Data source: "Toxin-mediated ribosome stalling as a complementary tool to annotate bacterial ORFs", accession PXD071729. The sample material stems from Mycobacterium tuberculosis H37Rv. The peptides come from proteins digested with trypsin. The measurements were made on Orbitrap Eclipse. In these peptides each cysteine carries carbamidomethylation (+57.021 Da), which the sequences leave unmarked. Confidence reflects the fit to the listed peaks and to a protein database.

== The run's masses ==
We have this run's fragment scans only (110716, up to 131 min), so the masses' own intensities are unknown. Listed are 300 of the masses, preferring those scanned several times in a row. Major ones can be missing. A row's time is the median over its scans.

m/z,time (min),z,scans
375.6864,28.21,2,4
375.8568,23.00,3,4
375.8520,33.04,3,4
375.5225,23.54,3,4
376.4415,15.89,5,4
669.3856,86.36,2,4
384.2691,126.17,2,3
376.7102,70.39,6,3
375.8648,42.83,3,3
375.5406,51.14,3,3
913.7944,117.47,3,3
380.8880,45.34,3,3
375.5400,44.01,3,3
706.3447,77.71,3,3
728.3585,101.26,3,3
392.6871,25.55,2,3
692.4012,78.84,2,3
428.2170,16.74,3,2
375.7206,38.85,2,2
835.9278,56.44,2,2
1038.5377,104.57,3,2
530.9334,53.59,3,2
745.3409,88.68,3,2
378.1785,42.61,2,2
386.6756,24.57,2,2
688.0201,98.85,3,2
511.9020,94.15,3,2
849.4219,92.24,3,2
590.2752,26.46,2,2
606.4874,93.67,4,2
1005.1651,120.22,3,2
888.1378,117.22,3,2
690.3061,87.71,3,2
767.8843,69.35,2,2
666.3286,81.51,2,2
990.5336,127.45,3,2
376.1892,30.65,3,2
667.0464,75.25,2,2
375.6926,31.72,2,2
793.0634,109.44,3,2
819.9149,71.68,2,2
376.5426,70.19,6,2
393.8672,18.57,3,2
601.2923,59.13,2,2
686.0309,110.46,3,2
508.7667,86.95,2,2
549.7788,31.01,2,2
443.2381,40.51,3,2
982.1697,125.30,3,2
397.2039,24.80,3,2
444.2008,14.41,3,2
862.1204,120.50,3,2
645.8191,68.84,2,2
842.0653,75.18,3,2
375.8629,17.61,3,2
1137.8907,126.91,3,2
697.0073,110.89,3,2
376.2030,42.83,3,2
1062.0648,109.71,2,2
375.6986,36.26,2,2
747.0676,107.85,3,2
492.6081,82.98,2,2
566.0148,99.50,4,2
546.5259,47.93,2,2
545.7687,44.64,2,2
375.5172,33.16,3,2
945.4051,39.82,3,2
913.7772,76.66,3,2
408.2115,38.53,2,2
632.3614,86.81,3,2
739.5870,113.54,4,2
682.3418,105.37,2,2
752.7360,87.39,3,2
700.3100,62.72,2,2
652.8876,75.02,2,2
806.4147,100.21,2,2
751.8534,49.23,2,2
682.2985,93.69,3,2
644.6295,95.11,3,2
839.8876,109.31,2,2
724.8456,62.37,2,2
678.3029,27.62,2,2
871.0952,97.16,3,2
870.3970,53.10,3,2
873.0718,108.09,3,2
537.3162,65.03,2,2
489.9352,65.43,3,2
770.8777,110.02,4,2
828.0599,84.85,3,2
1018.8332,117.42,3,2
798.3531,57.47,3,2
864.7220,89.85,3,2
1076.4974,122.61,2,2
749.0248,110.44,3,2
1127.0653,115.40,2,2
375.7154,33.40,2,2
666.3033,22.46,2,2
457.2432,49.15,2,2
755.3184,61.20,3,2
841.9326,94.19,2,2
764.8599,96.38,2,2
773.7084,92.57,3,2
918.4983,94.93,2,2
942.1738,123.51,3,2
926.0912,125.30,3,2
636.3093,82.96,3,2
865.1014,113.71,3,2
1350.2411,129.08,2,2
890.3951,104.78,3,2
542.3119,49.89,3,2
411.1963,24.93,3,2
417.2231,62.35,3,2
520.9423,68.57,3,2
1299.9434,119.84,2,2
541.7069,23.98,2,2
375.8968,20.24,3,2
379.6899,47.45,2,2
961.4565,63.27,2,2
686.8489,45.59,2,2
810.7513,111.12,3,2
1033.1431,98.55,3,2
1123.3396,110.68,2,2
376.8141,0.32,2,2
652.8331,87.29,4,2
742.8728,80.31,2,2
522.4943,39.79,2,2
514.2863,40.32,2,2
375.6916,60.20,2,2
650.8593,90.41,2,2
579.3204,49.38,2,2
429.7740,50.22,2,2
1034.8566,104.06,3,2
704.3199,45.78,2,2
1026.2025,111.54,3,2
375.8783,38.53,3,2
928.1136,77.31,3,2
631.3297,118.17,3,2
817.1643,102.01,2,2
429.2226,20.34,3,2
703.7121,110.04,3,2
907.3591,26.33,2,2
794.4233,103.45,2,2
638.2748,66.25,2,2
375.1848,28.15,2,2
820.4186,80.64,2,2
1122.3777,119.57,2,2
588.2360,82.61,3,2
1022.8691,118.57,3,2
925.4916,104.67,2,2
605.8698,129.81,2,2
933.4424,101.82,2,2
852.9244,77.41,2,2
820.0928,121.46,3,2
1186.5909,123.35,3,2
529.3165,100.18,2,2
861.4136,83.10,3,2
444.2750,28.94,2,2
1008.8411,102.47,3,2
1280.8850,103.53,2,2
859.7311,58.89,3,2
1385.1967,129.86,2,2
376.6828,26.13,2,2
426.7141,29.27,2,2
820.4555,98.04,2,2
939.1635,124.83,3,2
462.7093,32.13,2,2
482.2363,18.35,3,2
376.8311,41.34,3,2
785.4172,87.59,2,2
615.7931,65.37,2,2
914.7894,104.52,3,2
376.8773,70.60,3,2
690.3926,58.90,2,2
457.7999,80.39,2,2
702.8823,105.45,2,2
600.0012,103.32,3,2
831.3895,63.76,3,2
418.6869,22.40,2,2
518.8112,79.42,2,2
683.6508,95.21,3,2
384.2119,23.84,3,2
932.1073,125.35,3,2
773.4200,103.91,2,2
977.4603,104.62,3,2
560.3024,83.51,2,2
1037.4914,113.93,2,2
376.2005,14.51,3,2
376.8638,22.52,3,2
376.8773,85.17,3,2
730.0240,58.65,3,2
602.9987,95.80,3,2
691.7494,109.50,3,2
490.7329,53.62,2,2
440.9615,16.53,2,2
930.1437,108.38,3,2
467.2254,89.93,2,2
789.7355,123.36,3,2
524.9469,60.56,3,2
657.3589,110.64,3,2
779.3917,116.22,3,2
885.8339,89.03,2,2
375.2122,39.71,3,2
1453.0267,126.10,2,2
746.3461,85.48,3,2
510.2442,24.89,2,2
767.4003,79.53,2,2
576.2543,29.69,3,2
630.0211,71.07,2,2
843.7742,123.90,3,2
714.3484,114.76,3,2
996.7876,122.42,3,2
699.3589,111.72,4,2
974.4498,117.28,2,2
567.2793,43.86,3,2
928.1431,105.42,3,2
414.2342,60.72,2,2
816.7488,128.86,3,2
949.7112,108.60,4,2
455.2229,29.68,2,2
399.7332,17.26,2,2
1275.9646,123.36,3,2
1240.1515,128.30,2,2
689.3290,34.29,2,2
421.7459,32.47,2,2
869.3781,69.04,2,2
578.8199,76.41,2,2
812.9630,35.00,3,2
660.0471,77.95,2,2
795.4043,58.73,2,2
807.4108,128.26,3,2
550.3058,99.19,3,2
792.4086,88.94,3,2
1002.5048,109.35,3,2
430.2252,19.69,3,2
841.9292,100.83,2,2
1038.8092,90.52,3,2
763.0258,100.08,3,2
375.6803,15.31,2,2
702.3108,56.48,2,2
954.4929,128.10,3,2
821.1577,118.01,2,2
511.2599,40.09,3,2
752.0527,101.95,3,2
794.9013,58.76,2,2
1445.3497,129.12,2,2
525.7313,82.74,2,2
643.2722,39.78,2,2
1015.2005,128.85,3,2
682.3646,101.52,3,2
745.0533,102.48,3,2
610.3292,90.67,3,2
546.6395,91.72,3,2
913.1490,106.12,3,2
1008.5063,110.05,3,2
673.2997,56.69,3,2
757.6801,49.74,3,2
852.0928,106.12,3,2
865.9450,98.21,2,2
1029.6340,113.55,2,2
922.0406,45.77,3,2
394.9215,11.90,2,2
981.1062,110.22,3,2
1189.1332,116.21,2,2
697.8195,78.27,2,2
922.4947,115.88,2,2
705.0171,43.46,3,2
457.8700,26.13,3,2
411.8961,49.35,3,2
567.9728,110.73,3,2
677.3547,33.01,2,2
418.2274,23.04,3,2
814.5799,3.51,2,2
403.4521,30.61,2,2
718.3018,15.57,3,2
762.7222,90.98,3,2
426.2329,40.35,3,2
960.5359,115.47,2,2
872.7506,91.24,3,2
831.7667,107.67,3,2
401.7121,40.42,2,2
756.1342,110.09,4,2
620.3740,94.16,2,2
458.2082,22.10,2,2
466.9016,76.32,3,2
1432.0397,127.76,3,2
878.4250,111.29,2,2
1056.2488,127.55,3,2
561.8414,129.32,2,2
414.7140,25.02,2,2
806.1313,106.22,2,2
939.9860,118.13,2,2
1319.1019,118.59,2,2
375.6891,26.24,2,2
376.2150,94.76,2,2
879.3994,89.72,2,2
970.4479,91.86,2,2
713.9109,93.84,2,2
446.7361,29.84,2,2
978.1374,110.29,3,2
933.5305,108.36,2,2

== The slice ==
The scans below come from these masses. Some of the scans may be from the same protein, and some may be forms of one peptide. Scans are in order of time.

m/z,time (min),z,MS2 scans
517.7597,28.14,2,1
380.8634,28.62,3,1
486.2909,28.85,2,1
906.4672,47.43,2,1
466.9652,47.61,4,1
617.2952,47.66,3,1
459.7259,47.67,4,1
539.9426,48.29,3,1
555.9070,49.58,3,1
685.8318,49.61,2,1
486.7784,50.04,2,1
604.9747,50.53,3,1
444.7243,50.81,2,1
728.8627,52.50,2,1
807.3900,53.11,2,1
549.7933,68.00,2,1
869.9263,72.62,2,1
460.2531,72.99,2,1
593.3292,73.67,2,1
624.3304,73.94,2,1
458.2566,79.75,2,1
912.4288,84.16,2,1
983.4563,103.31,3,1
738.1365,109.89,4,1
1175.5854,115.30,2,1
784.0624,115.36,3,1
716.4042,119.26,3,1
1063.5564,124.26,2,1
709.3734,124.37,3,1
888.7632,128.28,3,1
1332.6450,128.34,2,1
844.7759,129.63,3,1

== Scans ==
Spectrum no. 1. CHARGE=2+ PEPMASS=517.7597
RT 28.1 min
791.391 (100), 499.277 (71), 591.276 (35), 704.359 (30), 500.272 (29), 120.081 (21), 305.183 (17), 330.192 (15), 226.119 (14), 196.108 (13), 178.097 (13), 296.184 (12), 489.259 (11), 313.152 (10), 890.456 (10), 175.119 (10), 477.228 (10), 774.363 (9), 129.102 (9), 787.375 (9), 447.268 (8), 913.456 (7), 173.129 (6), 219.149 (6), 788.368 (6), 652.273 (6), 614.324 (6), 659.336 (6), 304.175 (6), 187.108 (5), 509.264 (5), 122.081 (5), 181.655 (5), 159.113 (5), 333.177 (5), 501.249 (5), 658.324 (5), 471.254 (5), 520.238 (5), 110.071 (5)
Candidate: GSVSINSGGEK
Probability correct: 99%
Identified fragments: 129.10: y1-H2O | 226.12: b3-H2O | 313.15: b4-H2O | 333.18: y3 | 477.23: y5 | 591.28: y6 | 704.36: y7 | 774.36: y8-NH3 | 791.39: y8 | 890.46: y9

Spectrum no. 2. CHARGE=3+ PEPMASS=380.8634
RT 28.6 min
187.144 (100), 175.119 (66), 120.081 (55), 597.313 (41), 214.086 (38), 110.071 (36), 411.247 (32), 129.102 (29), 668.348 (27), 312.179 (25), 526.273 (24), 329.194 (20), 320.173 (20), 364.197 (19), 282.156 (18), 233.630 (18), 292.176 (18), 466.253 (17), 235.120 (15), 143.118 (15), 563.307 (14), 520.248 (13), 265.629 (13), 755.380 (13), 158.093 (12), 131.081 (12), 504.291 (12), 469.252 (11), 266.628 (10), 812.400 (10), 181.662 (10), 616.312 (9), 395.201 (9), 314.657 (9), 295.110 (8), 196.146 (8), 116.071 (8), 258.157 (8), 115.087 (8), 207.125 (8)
Candidate: TLNGSAADVHR
Probability correct: 99%
Identified fragments: 110.07: immonium H | 158.09: y1-NH3 | 175.12: y1 | 187.14: a2 | 312.18: y2 | 411.25: y3 | 526.27: y4 | 597.31: y5 | 668.35: y6 | 755.38: y7 | 812.40: y8

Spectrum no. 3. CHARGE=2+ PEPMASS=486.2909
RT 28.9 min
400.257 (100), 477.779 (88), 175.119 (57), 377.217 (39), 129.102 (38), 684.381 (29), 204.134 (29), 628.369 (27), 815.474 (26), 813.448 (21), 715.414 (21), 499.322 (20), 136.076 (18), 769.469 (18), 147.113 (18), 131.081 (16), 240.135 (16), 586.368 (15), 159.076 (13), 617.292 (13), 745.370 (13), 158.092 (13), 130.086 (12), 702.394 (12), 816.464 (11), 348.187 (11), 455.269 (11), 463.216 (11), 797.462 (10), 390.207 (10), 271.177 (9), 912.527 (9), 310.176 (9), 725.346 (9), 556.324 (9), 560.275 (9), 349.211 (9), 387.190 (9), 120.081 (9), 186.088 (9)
Candidate: RLQTGQLR
Probability correct: 99%
Identified fragments: 158.09: y1-NH3 | 175.12: y1 | 271.18: y2-NH3 | 477.78: precursor-NH3(2+) | 556.32: b5 | 684.38: b6 | 702.39: y6 | 769.47: a7 | 797.46: b7 | 815.47: y7
Further peaks fit a co-eluting peptide: ASGQEVPVGK/2 at m/z 486.26, with 147.11: y1 | 159.08: b2 | 204.13: y2 | 400.26: y4 | 499.32: y5 | 628.37: y6 | 813.45: y8

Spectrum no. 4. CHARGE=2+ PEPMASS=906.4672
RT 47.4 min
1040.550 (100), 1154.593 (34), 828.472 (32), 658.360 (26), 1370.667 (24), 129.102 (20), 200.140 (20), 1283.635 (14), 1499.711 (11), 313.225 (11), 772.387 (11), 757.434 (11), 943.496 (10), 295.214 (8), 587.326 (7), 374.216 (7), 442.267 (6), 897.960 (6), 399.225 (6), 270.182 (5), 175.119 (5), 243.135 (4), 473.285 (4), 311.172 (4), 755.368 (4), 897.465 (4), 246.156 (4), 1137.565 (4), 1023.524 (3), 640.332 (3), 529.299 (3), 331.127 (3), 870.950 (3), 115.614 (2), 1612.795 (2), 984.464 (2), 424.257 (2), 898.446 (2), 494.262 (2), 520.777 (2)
Candidate: AKIESENPDAVANVQAR
Probability correct: 99%
Identified fragments: 175.12: y1 | 200.14: b2 | 243.14: internal IE | 246.16: y2 | 295.21: b3-H2O | 313.23: b3 | 331.13: internal SEN | 374.22: y3 | 424.26: b4-H2O | 442.27: b4 | 473.29: y4 | 520.78: y10(2+) | 529.30: b5 | 587.33: y5 | 640.33: b6-H2O | 658.36: y6 | 757.43: y7 | 772.39: b7 | 828.47: y8 | 870.95: y16(2+) | 897.47: precursor-H2O(2+) | 897.96: precursor-NH3(2+) | 943.50: y9 | 984.46: b9 | 1023.52: y10-NH3 | 1040.55: y10 | 1137.57: y11-NH3 | 1154.59: y11 | 1283.64: y12 | 1370.67: y13 | 1499.71: y14 | 1612.80: y15

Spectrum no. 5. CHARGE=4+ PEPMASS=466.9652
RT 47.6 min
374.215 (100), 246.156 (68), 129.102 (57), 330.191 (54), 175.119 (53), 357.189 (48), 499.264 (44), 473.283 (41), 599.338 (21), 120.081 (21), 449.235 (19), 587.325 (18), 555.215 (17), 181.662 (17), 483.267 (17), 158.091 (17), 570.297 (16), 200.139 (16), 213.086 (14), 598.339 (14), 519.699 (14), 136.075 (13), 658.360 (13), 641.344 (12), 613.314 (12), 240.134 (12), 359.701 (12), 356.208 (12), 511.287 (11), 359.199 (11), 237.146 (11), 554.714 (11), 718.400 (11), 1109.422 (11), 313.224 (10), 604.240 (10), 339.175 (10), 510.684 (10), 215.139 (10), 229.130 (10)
Compared with scan 4, this peptide measures about 52.91 Da heavier. Shared peaks include that scan's b2, b3, y1, y2, y3, y4, y5 and y6.
Candidate: AKIESENPDAVANVQAR plus an iron(III) ion in place of three protons (+52.911 Da), site not determined
Probability correct: 90%
Identified fragments: 158.09: y1-NH3 | 175.12: y1 | 200.14: b2 | 213.09: internal PD | 229.13: y2-NH3 | 237.15: y4(2+) | 246.16: y2 | 313.22: b3 | 357.19: y3-NH3 | 374.22: y3 | 473.28: y4 | 511.29: b5-H2O | 554.71: b10(2+) | 570.30: y5-NH3 | 587.33: y5 | 604.24: b11(2+) | 658.36: y6

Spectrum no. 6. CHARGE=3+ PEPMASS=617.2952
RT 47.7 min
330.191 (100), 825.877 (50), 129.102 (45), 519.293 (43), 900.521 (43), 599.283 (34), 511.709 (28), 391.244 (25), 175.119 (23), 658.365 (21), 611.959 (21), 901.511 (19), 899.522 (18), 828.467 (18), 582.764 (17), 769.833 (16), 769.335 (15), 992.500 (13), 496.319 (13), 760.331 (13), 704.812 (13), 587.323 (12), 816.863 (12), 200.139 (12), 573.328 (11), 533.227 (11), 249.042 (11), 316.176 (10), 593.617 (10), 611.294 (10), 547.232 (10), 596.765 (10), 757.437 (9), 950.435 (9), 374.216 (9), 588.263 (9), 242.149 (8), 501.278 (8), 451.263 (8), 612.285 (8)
Relative to scan 4, the neutral mass is about 37.94 Da heavier. Recurring here: that scan's b2, y1, y3, y5, y6, y7 and y8.
Candidate: AKIESENPDAVANVQAR with a calcium ion in place of two protons (+37.947 Da) (unlocalised)
Probability correct: 90%
Identified fragments: 175.12: y1 | 200.14: b2 | 242.15: internal AVA | 374.22: y3 | 511.71: b9(2+) | 547.23: b10(2+) | 587.32: y5 | 588.26: y11-NH3(2+) | 593.62: y16(3+) | 596.77: b11(2+) | 611.29: precursor-H2O(3+) | 658.37: y6 | 704.81: y13(2+) | 757.44: y7 | 760.33: y14-H2O(2+) | 769.34: y14(2+) | 769.83: y14(2+) M+1 | 816.86: y15-H2O(2+) | 825.88: y15(2+) | 828.47: y8

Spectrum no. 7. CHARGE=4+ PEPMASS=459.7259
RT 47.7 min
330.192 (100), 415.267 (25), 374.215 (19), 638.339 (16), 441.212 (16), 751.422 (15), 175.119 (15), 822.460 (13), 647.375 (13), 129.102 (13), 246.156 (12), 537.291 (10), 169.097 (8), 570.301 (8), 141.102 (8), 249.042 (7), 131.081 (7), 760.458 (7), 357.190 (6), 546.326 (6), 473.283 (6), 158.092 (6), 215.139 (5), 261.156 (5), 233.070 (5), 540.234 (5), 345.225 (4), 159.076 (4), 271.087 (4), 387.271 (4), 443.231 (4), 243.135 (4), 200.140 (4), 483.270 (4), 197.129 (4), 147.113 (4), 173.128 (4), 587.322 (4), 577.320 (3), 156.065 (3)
Candidate: AKIESENPDAVANVQAR and an aluminium ion in place of three protons (+23.958 Da), position not fixed by the fragments
Probability correct: 40%
Other possibilities: anything else (60%)
Identified fragments: 158.09: y1-NH3 | 175.12: y1 | 200.14: b2 | 246.16: y2 | 357.19: y3-NH3 | 374.22: y3 | 473.28: y4 | 540.23: b10(2+) | 570.30: y5-NH3 | 587.32: y5

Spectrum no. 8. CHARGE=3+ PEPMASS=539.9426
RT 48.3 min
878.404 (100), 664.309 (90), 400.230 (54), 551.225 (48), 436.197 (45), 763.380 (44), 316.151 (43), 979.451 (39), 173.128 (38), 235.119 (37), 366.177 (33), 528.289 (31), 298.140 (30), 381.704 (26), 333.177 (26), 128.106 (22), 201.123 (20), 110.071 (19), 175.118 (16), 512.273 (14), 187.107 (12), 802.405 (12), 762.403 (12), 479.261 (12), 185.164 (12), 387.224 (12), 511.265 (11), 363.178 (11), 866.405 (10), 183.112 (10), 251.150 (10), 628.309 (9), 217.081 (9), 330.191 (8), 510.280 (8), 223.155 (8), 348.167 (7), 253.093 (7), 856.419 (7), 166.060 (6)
Candidate: IDHLYVDPHQPGAR
Probability correct: 99%
Identified fragments: 110.07: immonium H | 175.12: y1 | 201.12: a2 | 333.18: y6(2+) | 348.17: b3-H2O | 363.18: internal PHQ | 366.18: b3 | 381.70: y7(2+) | 400.23: y4 | 479.26: b4 | 511.27: y5-NH3 | 528.29: y5 | 762.40: y7 | 856.42: b7
Further peaks fit a co-eluting peptide: VTDVLDTCR/2 at m/z 539.76, with 316.15: b3 | 436.20: y3 | 551.23: y4 | 664.31: y5 | 763.38: y6 | 878.40: y7 | 979.45: y8

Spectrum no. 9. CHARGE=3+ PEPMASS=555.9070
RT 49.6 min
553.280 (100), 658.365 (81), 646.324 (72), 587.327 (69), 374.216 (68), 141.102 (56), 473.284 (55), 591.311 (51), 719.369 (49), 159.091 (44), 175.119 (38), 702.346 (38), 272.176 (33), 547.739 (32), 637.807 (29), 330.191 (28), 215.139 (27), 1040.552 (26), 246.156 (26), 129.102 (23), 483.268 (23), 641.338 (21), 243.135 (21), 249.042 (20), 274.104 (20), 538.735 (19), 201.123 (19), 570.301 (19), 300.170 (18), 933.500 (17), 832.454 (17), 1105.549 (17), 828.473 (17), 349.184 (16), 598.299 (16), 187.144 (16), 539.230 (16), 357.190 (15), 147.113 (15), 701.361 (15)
Relative to scan 5, this peptide measures about 199.13 Da lighter. The peaks in common include that scan's y1, y2, y3, y4, y5 and y6.
Candidate: IESENPDAVANVQAR + an iron(III) ion in place of three protons (+52.911 Da) (site open)
Probability correct: 90%
Identified fragments: 175.12: y1 | 215.14: a2 | 243.14: b2 | 246.16: y2 | 357.19: y3-NH3 | 374.22: y3 | 473.28: y4 | 570.30: y5-NH3 | 587.33: y5 | 641.34: y6-NH3 | 658.37: y6 | 828.47: y8 | 1040.55: y10

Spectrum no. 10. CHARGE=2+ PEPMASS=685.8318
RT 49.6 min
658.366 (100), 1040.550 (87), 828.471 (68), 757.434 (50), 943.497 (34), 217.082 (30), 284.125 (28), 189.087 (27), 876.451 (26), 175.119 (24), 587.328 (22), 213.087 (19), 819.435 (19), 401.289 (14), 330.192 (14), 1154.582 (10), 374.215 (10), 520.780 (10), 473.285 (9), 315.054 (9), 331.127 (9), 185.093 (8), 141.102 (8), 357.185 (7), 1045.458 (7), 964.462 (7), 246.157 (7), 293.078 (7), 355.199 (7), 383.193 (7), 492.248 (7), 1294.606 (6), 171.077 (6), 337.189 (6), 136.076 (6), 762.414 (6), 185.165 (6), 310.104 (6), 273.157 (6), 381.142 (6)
Against scan 4, this peptide measures about 441.27 Da lighter. Shared peaks include that scan's y4, y5, y6, y7, y8, y9, y10 and y10(2+).
Candidate: SENPDAVANVQAR
Probability correct: 90%
Identified fragments: 175.12: y1 | 185.09: internal PD-CO | 189.09: a2 | 213.09: internal PD | 217.08: b2 | 246.16: y2 | 284.13: internal PDA | 331.13: b3 | 357.19: y3-NH3 | 374.22: y3 | 383.19: internal PDAV | 473.29: y4 | 520.78: y10(2+) | 587.33: y5 | 658.37: y6 | 757.43: y7 | 828.47: y8 | 943.50: y9 | 1040.55: y10

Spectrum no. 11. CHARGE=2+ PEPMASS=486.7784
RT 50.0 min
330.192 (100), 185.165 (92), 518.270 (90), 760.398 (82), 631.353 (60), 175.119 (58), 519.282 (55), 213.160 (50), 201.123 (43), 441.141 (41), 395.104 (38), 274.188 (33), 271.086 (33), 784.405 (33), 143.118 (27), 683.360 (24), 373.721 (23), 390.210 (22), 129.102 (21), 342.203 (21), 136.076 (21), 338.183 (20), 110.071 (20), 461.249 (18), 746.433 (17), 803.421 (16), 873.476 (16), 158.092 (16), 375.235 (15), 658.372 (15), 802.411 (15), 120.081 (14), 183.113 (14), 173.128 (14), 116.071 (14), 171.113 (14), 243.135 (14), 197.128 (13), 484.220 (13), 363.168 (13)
Candidate: VLEIGAGTGR
Probability correct: 99%
Identified fragments: 143.12: internal IG-CO | 158.09: y1-NH3 | 171.11: internal IG | 175.12: y1 | 185.17: a2 | 213.16: b2 | 243.14: internal LE | 342.20: b3 | 390.21: y4 | 461.25: y5 | 518.27: y6 | 631.35: y7 | 760.40: y8 | 873.48: y9

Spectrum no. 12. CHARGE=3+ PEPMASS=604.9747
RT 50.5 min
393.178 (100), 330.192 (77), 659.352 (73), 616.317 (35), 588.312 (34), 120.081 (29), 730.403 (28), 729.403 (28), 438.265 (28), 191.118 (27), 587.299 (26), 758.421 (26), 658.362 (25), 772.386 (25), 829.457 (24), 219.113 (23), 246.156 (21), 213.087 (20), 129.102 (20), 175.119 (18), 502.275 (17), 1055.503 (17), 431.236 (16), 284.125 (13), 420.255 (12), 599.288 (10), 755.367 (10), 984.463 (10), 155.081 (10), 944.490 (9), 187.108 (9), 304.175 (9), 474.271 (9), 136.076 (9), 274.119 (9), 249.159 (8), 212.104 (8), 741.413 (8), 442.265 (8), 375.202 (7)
Compared with scan 4, this peptide measures about 0.98 Da heavier. The peaks in common include scan 4's b4, b7, b9, y1 and y2. Moved by the same mass: that scan's y3 to 375.20, y4 to 474.27, y5 to 588.31, y6 to 659.35, y7 to 758.42.
Candidate: AKIESENPDAVANVQ(+0.98)AR
Probability correct: 98%
Identified fragments: 175.12: y1 | 246.16: y2 | 284.13: internal PDA | 375.20: y3 | 442.27: b4 | 474.27: y4 | 588.31: y5 | 659.35: y6 | 755.37: b7-NH3 | 758.42: y7 | 772.39: b7 | 829.46: y8 | 944.49: y9 | 984.46: b9 | 1055.50: b10

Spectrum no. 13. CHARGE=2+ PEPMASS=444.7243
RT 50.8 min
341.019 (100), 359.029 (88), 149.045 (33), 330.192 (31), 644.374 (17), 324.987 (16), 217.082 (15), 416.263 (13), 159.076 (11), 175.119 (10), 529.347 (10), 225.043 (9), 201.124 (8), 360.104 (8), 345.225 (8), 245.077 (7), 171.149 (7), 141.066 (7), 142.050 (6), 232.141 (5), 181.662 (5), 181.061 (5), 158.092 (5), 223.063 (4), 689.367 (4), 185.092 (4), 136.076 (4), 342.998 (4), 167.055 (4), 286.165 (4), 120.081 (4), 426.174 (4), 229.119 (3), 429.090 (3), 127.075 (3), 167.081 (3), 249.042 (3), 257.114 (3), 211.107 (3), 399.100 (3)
Candidate: DEDLAGLR
Probability correct: 99%
Identified fragments: 158.09: y1-NH3 | 175.12: y1 | 217.08: a2 | 245.08: b2 | 345.23: y3 | 360.10: b3 | 416.26: y4 | 529.35: y5 | 644.37: y6

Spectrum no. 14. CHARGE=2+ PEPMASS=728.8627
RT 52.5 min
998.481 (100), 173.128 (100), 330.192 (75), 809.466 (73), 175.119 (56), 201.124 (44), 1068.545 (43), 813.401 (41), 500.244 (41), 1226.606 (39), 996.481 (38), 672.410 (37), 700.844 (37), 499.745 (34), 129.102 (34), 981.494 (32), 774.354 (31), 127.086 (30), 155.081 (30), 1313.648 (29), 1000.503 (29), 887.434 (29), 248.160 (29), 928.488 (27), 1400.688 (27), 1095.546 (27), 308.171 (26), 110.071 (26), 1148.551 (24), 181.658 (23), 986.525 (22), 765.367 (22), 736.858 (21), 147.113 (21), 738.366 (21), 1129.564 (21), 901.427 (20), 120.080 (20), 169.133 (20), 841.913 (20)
Candidate: GFGPVPYSHQPNR via the M+1 peak
Probability correct: 75%
Other possibilities: anything else (25%)
Identified fragments: 110.07: immonium H | 120.08: immonium F | 175.12: y1 | 499.75: y8(2+) | 500.24: y8(2+) M+1 | 738.37: y6 | 901.43: y7 | 998.48: y8

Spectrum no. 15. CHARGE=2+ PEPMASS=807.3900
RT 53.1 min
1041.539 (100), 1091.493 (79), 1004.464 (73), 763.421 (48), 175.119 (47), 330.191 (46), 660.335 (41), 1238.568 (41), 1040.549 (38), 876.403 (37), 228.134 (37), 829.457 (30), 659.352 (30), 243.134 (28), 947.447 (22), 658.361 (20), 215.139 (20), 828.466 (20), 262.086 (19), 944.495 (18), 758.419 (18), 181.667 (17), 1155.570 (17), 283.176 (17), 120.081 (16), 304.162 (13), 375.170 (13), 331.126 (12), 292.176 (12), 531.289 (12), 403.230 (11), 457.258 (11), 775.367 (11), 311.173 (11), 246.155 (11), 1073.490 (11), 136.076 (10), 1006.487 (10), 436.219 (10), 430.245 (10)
Relative to scan 12, this peptide measures about 199.14 Da lighter. Recurring here: scan 12's y1, y2, y6, y7, y8 and y9. Shifted by that mass: scan 12's b4 to 243.13 (b2 here).
Candidate: IESENPDAVAN(+0.98)VQAR
Probability correct: 65%
Other possibilities: IESENPDAVANVQ(+0.98)AR (25%)
These differ only in where the modification sits.
Identified fragments (first sequence): 175.12: y1 | 215.14: a2 | 243.13: b2 | 246.16: y2 | 331.13: internal SEN | 659.35: y6 | 758.42: y7 | 829.46: y8 | 944.50: y9 | 1041.54: y10 | 1155.57: y11

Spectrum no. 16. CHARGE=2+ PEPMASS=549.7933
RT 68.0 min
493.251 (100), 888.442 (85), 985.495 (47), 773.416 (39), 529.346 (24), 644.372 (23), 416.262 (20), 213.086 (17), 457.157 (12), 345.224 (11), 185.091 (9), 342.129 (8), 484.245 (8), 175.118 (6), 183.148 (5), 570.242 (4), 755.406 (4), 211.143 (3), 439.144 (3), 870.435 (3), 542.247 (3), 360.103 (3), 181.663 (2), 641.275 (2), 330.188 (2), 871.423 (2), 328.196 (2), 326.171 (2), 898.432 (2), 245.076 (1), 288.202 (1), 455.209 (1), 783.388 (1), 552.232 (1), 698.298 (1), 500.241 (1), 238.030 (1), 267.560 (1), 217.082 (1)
Compared with scan 13, the neutral mass is about 210.14 Da heavier. The peaks in common include that scan's y1, y3, y4, y5 and y6. Shifted by that mass: that scan's b2 to 455.21 (b4 here), b3 to 570.24 (b5 here).
Candidate: IPDEDLAGLR
Probability correct: 99%
Identified fragments: 175.12: y1 | 183.15: a2 | 185.09: internal PD-CO | 211.14: b2 | 213.09: internal PD | 217.08: internal DE-CO | 245.08: internal DE | 288.20: y2 | 326.17: b3 | 328.20: y3-NH3 | 342.13: internal PDE | 345.22: y3 | 360.10: internal DED | 416.26: y4 | 455.21: b4 | 457.16: internal PDED | 484.25: y9-H2O(2+) | 493.25: y9(2+) | 529.35: y5 | 542.25: a5 | 552.23: b5-H2O | 570.24: b5 | 641.28: internal PDEDLA | 644.37: y6 | 755.41: y7-H2O | 773.42: y7 | 870.44: y8-H2O | 871.42: y8-NH3 | 888.44: y8 | 985.50: y9

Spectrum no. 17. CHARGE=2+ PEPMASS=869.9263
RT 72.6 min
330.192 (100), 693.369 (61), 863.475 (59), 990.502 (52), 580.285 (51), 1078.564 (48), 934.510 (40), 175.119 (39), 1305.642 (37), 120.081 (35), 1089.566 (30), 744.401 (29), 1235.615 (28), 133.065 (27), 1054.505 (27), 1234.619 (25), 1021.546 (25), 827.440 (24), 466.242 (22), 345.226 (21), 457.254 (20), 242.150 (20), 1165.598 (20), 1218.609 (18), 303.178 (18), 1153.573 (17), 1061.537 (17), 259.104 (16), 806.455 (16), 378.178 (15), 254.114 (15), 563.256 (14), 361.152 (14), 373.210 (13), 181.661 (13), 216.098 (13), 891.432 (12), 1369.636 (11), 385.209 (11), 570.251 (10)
Candidate: AGIQSEVYM(+15.99)GNLDAVR
Probability correct: 99%
Identified fragments: 175.12: y1 | 242.15: b3 | 345.23: y3 | 744.40: y7 | 827.44: y8-CH4SO | 891.43: y8 | 990.50: y9-CH4SO | 1054.51: y9 | 1089.57: y10-CH4SO | 1153.57: y10 | 1218.61: y11-CH4SO | 1305.64: y12-CH4SO | 1369.64: y12

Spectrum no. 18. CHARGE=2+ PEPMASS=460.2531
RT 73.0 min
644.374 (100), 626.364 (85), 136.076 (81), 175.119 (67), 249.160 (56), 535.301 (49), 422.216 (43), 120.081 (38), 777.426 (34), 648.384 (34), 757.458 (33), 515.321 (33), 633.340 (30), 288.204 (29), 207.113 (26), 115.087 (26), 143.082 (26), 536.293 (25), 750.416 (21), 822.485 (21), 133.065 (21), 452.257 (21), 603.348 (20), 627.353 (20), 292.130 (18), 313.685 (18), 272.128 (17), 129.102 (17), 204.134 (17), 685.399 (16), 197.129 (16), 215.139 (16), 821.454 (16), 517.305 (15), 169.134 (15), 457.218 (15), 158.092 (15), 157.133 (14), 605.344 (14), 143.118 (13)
Candidate: AAELLGW(+3.99)R
Probability correct: 90%
Identified fragments: 115.09: a2 | 143.08: b2 | 158.09: y1-NH3 | 175.12: y1 | 272.13: b3 | 422.22: y3 | 535.30: y4 | 648.38: y5 | 777.43: y6

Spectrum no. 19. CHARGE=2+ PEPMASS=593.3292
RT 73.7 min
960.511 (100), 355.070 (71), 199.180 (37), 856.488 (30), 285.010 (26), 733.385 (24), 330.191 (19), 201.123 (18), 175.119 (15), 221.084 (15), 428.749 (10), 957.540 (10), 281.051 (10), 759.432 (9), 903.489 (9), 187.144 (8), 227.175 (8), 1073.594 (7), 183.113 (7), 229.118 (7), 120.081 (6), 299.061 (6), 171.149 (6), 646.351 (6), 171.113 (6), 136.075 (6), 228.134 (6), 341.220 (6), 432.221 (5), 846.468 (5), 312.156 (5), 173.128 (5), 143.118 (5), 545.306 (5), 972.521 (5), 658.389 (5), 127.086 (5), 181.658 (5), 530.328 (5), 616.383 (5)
Candidate: EVTPTQLLER
Probability correct: 99%
Identified fragments: 175.12: y1 | 201.12: a2 | 229.12: b2 | 312.16: b3-H2O | 428.75: y7(2+) | 530.33: y4 | 658.39: y5 | 759.43: y6 | 856.49: y7 | 957.54: y8
Further peaks fit a co-eluting peptide: LIGGLSTIGAER/2 at m/z 593.84, with 227.18: b2 | 341.22: b4 | 432.22: y4 | 545.31: y5 | 646.35: y6 | 733.39: y7 | 846.47: y8 | 903.49: y9 | 960.51: y10 | 1073.59: y11

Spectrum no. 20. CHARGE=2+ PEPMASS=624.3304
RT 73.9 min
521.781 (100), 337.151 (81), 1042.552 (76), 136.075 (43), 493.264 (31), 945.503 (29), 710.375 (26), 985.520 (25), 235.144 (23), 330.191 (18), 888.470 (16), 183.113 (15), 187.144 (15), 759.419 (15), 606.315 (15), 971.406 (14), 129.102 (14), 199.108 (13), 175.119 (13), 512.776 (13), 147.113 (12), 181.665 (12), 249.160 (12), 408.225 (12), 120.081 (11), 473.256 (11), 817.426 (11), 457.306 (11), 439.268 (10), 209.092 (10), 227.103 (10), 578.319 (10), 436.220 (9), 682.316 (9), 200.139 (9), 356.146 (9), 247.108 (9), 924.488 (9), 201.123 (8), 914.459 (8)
Candidate: VYPEEVEAALK
Probability correct: 90%
Identified fragments: 129.10: y1-H2O | 136.08: immonium Y | 147.11: y1 | 235.14: a2 | 356.15: internal PEE | 436.22: y8-NH3(2+) | 493.26: y9(2+) | 759.42: y7 | 888.47: y8 | 985.52: y9

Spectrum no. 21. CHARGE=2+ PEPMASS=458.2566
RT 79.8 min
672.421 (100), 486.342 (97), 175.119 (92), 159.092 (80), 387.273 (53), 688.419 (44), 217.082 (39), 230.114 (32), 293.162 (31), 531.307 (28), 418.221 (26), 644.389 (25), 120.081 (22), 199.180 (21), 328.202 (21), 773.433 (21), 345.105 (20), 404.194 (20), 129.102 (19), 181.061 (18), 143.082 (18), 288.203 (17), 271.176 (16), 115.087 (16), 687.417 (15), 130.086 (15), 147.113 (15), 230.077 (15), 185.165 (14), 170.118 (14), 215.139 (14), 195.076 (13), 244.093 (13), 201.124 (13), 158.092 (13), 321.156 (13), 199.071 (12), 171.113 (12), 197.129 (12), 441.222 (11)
Relative to scan 18, this peptide measures about 3.99 Da lighter. The peaks in common include scan 18's b2 and y1. Shifted by that mass: scan 18's y3 to 418.22, y4 to 531.31, y5 to 644.39, y6 to 773.43.
Candidate: AAELLGWR
Probability correct: 99%
Identified fragments: 115.09: a2 | 143.08: b2 | 158.09: y1-NH3 | 159.09: immonium W | 175.12: y1 | 418.22: y3 | 531.31: y4 | 644.39: y5 | 773.43: y6

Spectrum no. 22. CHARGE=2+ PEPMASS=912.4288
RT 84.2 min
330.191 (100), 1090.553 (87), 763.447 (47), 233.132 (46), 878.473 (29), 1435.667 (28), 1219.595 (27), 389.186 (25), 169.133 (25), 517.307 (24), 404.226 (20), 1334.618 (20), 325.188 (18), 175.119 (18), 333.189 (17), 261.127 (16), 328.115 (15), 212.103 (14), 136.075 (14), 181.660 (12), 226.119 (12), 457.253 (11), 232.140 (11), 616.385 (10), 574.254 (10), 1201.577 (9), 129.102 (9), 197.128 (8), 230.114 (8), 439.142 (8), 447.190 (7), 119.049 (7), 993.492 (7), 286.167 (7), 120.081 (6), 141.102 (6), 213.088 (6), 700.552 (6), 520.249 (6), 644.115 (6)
Candidate: M(+15.99)LQTDEPDDFVLATGR
Probability correct: 99%
Identified fragments: 120.08: immonium F | 175.12: y1 | 197.13: b2-CH4SO | 212.10: internal QT-H2O | 213.09: internal PD | 230.11: internal QT | 232.14: y2 | 233.13: a2 | 261.13: b2 | 325.19: b3-CH4SO | 328.12: internal PDD | 333.19: y3 | 389.19: b3 | 404.23: y4 | 517.31: y5 | 574.25: internal PDDFV | 616.39: y6 | 763.45: y7 | 878.47: y8 | 993.49: y9 | 1090.55: y10 | 1201.58: y11-H2O | 1219.60: y11 | 1334.62: y12 | 1435.67: y13

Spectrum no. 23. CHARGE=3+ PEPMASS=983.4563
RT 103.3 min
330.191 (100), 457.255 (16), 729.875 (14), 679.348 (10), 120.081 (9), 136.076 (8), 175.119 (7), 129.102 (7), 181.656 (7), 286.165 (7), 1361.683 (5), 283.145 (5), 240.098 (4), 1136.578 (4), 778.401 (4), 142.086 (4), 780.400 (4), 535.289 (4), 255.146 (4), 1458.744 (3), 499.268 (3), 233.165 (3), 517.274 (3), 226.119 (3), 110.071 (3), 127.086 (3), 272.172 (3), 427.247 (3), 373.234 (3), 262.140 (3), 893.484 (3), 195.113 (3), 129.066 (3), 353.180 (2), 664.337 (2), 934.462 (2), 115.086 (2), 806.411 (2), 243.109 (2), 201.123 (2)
Candidate: FYQASSSEMFGASPPPQNELTPFYPR
Probability correct: 90%
Identified fragments: 120.08: immonium F | 136.08: immonium Y | 175.12: y1 | 255.15: y2-NH3 | 272.17: y2 | 283.15: a2 | 353.18: internal ASPP | 679.35: y5 | 729.88: y12(2+) | 778.40: y13(2+) | 780.40: y6 | 893.48: y7 | 1136.58: y9 | 1361.68: y11 | 1458.74: y12

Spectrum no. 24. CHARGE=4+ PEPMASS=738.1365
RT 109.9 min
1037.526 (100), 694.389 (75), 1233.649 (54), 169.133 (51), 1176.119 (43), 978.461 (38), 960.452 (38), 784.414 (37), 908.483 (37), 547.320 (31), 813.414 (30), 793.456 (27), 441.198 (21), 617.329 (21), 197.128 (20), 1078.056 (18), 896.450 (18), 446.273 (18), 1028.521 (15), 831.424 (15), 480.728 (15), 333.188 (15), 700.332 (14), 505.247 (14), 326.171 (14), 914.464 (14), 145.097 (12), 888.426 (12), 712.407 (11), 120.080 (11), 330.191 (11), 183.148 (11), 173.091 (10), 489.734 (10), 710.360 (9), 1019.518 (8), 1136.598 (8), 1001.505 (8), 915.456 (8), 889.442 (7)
Candidate: TAESPIPVVSTAFRPIDANELAHNPFR
Probability correct: 60%
Other possibilities: anything else (40%)
Identified fragments: 120.08: immonium F | 145.10: a2 | 173.09: b2 | 784.41: y21(3+) | 1019.52: y18-H2O(2+) | 1028.52: y18(2+) | 1078.06: y19(2+) | 1176.12: y21(2+)

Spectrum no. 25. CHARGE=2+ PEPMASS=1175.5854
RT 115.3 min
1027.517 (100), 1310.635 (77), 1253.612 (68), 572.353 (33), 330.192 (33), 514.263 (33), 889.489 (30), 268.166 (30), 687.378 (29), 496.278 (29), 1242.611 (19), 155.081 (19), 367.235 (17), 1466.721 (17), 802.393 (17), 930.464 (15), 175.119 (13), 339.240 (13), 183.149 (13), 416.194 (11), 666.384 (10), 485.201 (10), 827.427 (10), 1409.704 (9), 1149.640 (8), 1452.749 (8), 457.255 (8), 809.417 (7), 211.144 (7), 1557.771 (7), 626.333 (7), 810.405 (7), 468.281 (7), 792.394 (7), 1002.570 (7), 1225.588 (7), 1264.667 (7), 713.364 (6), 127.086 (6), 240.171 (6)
Candidate: GGDPSAPIVYEDFLPASAAGIFR
Probability correct: 90%
Identified fragments: 175.12: y1 | 485.20: b6 | 889.49: y9 | 1002.57: y10 | 1149.64: y11 | 1264.67: y12
Further peaks fit a co-eluting peptide: VLNNPTTSPFGNPIPGLVELGVGPEPGADDANLVR/3 at m/z 1176.28, with 572.35: y5 | 687.38: y6 | 827.43: b8 | 930.46: y9 | 1027.52: y10 | 1242.61: b12 | 1253.61: y12 | 1310.64: y13 | 1409.70: y14 | 1452.75: b14 | 1466.72: y15

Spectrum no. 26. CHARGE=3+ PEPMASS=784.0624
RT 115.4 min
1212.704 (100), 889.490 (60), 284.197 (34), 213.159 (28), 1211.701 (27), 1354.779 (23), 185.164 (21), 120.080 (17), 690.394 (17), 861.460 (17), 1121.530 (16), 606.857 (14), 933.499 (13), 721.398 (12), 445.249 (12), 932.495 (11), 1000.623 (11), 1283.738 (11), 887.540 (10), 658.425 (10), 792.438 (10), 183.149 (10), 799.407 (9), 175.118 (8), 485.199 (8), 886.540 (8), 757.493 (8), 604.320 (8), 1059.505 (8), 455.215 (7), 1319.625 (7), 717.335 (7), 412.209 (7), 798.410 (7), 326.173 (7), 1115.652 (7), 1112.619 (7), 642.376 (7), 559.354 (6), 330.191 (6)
The same neutral mass as scan 25, in a different charge state and at about the same time. The peaks in common include scan 25's b6, y1 and y9.
Candidate: GGDPSAPIVYEDFLPASAAGIFR
Probability correct: 60%
Other possibilities: anything else (40%)
Identified fragments: 120.08: immonium F | 175.12: y1 | 445.25: y9(2+) | 485.20: b6 | 721.40: y7 | 792.44: y8 | 889.49: y9 | 933.50: y17(2+)
Further peaks fit a co-eluting peptide: VLAAPDLEVVALLSR/2 at m/z 783.47, with 213.16: b2 | 284.20: b3 | 559.35: y5 | 658.43: y6 | 757.49: y7 | 886.54: y8 | 1211.70: y11

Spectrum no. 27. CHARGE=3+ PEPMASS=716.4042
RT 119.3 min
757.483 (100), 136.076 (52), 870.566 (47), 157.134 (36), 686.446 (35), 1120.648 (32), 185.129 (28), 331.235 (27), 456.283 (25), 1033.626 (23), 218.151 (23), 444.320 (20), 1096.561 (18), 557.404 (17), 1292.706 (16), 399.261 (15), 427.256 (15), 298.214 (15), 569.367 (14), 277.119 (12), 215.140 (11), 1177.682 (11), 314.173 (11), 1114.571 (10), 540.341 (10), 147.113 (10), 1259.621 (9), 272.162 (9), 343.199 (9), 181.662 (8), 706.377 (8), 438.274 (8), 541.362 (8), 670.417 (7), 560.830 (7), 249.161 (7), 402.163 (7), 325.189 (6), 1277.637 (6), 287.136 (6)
Candidate: ALITGITGQDGSYLAELLLAK
Probability correct: 99%
Identified fragments: 136.08: immonium Y | 147.11: y1 | 157.13: a2 | 185.13: b2 | 215.14: internal IT | 218.15: y2 | 272.16: internal ITG | 287.14: internal TGQ | 298.21: b3 | 314.17: internal LAE | 331.24: y3 | 399.26: b4 | 402.16: internal TGQD | 427.26: internal LAEL | 438.27: b5-H2O | 444.32: y4 | 456.28: b5 | 557.40: y5 | 560.83: y10(2+) | 569.37: b6 | 670.42: b7 | 686.45: y6 | 757.48: y7 | 870.57: y8 | 1033.63: y9 | 1096.56: b12-H2O | 1114.57: b12 | 1120.65: y10 | 1177.68: y11 | 1259.62: b13-H2O | 1277.64: b13 | 1292.71: y12

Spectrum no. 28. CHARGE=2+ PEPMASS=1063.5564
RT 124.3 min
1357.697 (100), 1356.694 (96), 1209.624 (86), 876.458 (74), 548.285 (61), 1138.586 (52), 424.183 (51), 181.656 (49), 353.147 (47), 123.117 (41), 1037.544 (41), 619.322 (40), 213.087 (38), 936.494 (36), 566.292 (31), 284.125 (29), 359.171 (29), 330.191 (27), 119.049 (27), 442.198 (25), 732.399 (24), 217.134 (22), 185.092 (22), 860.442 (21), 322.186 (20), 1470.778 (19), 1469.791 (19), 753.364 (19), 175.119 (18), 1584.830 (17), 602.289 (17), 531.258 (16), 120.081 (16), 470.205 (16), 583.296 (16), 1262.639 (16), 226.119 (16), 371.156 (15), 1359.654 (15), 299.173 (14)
Candidate: AVAGPFNLFATTGFLAPEFR
Probability correct: 99%
Identified fragments: 120.08: immonium F | 175.12: y1 | 226.12: internal AGP | 299.17: b4 | 322.19: y2 | 359.17: internal PFN | 531.26: y4-NH3 | 548.29: y4 | 602.29: y5-NH3 | 619.32: y5 | 732.40: y6 | 936.49: y8 | 1037.54: y9 | 1138.59: y10 | 1209.62: y11 | 1356.69: y12 | 1357.70: y12 M+1 | 1469.79: y13

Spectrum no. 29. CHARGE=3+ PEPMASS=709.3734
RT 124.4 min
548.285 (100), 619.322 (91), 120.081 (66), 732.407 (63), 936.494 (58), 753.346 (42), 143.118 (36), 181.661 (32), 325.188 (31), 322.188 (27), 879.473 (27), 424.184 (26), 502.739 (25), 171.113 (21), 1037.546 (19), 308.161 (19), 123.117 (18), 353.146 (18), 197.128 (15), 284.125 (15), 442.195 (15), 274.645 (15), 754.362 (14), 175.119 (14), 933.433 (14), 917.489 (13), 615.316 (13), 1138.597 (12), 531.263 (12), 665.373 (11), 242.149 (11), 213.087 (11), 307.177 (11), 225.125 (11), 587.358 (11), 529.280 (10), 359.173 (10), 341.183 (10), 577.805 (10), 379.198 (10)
Same neutral mass as scan 28, at another charge and at about the same time. Shared peaks include that scan's y1, y2, y4, y5, y6, y8, y9 and y10.
Candidate: AVAGPFNLFATTGFLAPEFR
Probability correct: 99%
Identified fragments: 120.08: immonium F | 143.12: a2 | 171.11: b2 | 175.12: y1 | 242.15: b3 | 274.65: y4(2+) | 322.19: y2 | 325.19: internal VAGP | 359.17: internal PFN | 531.26: y4-NH3 | 548.29: y4 | 619.32: y5 | 732.41: y6 | 879.47: y7 | 917.49: b9 | 936.49: y8 | 1037.55: y9 | 1138.60: y10

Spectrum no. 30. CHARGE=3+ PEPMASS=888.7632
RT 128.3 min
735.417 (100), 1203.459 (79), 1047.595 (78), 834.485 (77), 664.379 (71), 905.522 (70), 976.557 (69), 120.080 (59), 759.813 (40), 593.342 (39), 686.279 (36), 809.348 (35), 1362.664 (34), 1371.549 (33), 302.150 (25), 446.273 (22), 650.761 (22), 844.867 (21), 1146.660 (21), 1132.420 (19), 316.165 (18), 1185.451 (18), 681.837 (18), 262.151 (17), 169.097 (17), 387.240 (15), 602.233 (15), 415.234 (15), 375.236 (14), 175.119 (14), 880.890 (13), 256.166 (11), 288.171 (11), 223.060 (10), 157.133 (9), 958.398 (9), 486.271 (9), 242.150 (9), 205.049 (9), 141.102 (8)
Candidate: AIAADGGCDADDAPAFVAAAVAAFALSR
Probability correct: 99%
Identified fragments: 120.08: immonium F | 141.10: internal AP-CO | 157.13: a2 | 169.10: internal AP | 175.12: y1 | 242.15: internal VAA | 256.17: b3 | 262.15: y2 | 288.17: y5-H2O(2+) | 316.17: internal PAF | 375.24: y3 | 415.23: internal PAFV | 446.27: y4 | 486.27: internal PAFVA | 593.34: y5 | 664.38: y6 | 735.42: y7 | 834.49: y8 | 905.52: y9 | 976.56: y10 | 1047.60: y11 | 1132.42: b12 | 1146.66: y12 | 1185.45: b13-H2O | 1203.46: b13 | 1371.55: b15

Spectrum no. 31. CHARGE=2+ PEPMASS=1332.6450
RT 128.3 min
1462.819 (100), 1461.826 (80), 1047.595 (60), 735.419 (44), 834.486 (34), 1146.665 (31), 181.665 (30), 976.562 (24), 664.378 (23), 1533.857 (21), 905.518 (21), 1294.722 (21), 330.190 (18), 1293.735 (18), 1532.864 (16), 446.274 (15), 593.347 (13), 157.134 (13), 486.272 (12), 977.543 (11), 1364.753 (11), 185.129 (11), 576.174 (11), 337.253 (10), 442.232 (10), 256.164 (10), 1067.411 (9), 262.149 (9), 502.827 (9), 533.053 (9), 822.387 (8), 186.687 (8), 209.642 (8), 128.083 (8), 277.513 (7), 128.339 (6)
The same neutral mass as scan 30, at another charge and at about the same time. The peaks in common include that scan's y5, y6, y7, y8, y9, y10, y11 and y12.
Candidate: AIAADGGCDADDAPAFVAAAVAAFALSR
Probability correct: 99%
Identified fragments: 157.13: a2 | 185.13: b2 | 256.16: b3 | 262.15: y2 | 442.23: b5 | 446.27: y4 | 486.27: internal PAFVA | 593.35: y5 | 664.38: y6 | 735.42: y7 | 834.49: y8 | 905.52: y9 | 976.56: y10 | 1047.60: y11 | 1146.67: y12 | 1293.74: y13 | 1364.75: y14 | 1461.83: y15 | 1462.82: y15 M+1 | 1532.86: y16 | 1533.86: y16 M+1

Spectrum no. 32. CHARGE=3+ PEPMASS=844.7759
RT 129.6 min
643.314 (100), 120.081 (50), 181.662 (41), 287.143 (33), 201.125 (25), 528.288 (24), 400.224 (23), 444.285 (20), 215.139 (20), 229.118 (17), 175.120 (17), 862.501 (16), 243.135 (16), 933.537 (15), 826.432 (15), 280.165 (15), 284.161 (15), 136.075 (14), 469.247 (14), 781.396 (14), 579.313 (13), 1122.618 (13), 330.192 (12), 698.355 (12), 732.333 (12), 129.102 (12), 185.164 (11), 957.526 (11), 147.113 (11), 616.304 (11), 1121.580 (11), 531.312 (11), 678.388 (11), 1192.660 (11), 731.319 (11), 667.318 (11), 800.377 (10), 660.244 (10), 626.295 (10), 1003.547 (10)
Candidate: GNDYDLSSLFLLASTAALFSPSIK via the M+2 peak
Probability correct: 90%
Identified fragments: 120.08: immonium F | 129.10: y1-H2O | 136.08: immonium Y | 147.11: y1 | 444.29: y4 | 531.31: y5 | 678.39: y6 | 862.50: y8 | 933.54: y9 | 1122.62: y21(2+) | 1192.66: y12

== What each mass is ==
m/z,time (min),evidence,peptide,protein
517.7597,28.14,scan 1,GSVSINSGGEK,fadD19
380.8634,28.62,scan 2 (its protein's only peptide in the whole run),TLNGSAADVHR,mutT2 (rests on one peptide)
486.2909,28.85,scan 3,RLQTGQLR,Rv3292
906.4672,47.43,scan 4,AKIESENPDAVANVQAR,acpM
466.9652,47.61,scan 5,"AKIESENPDAVANVQAR plus an iron(III) ion in place of three protons (+52.911 Da), site not determined",acpM
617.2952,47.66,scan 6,"AKIESENPDAVANVQAR plus a calcium ion in place of two protons (+37.947 Da), site not determined",acpM
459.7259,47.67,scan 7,AKIESENPDAVANVQAR with an aluminium ion in place of three protons (+23.958 Da); the site is not settled (only a guess),"acpM, if the peptide is right"
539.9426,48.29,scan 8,IDHLYVDPHQPGAR,gmdA
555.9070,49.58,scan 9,IESENPDAVANVQAR + an iron(III) ion in place of three protons (+52.911 Da) (site open),acpM
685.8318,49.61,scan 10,SENPDAVANVQAR,acpM
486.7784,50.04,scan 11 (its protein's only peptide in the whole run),VLEIGAGTGR,Methyltransferase domain-containing protein (P71925) (rests on one peptide)
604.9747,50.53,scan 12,AKIESENPDAVANVQ(+0.98)AR,acpM
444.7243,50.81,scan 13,DEDLAGLR,acpM
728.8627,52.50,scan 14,GFGPVPYSHQPNR via the M+1 peak (uncertain),"Conserved protein (O06310), if the peptide is right"
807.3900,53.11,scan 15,IESENPDAVAN(+0.98)VQAR (site uncertain),acpM
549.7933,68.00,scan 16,IPDEDLAGLR,acpM
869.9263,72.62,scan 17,AGIQSEVYM(+15.99)GNLDAVR,gmdA
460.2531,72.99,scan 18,AAELLGW(+3.99)R,gmdA
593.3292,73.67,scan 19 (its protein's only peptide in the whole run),EVTPTQLLER,Probable second part of macrolide-transport ATP-binding protein ABC transporter (O53915) (rests on one peptide)
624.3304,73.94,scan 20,VYPEEVEAALK,fadD19
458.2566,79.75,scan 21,AAELLGWR,gmdA
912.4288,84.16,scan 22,M(+15.99)LQTDEPDDFVLATGR,gmdA
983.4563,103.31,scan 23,FYQASSSEMFGASPPPQNELTPFYPR,gmdA
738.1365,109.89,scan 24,TAESPIPVVSTAFRPIDANELAHNPFR (uncertain),"Rv3292, if the peptide is right"
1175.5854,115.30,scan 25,GGDPSAPIVYEDFLPASAAGIFR,Rv3292
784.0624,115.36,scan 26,GGDPSAPIVYEDFLPASAAGIFR (uncertain),"Rv3292, if the peptide is right"
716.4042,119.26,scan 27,ALITGITGQDGSYLAELLLAK,gmdA
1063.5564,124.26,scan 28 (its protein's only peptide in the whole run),AVAGPFNLFATTGFLAPEFR,Rv2237 (rests on one peptide)
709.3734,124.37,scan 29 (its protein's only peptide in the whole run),AVAGPFNLFATTGFLAPEFR,Rv2237 (rests on one peptide)
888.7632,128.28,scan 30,AIAADGGCDADDAPAFVAAAVAAFALSR,Rv3292
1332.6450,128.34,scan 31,AIAADGGCDADDAPAFVAAAVAAFALSR,Rv3292
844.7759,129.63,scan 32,GNDYDLSSLFLLASTAALFSPSIK via the M+2 peak,fadD19

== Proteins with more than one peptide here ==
- Scans 1, 20 and 32: 3 peptides of Medium/long-chain-fatty-acid--CoA/3-oxocholest-4-en-26-oate--CoA ligase (fadD19, P9WQ51). These scans cover residues 291-314 and 431-452 of its 548 residues.
- Scans 3, 25, 30 and 31: 3 peptides of 2-oxoadipate dioxygenase/decarboxylase (Rv3292, P9WL01). These scans cover residues 6-13, 167-194 and 346-368 of its 415 residues. Scans 24 and 26 may belong here too.
- Scans 4, 5, 6, 9, 10, 12, 13, 15 and 16: 5 peptides of Meromycolate extension acyl carrier protein (acpM, P9WQF3). These scans cover residues 59-68 and 93-109 of its 115 residues. Scan 7 may belong here too.
- Scans 8, 17, 18, 21, 22, 23 and 27: 6 peptides of GDP-mannose 4,6-dehydratase (gmdA, P71790). These scans cover residues 4-24, 43-56, 125-150, 206-221, 236-251 and 296-303 of its 340 residues.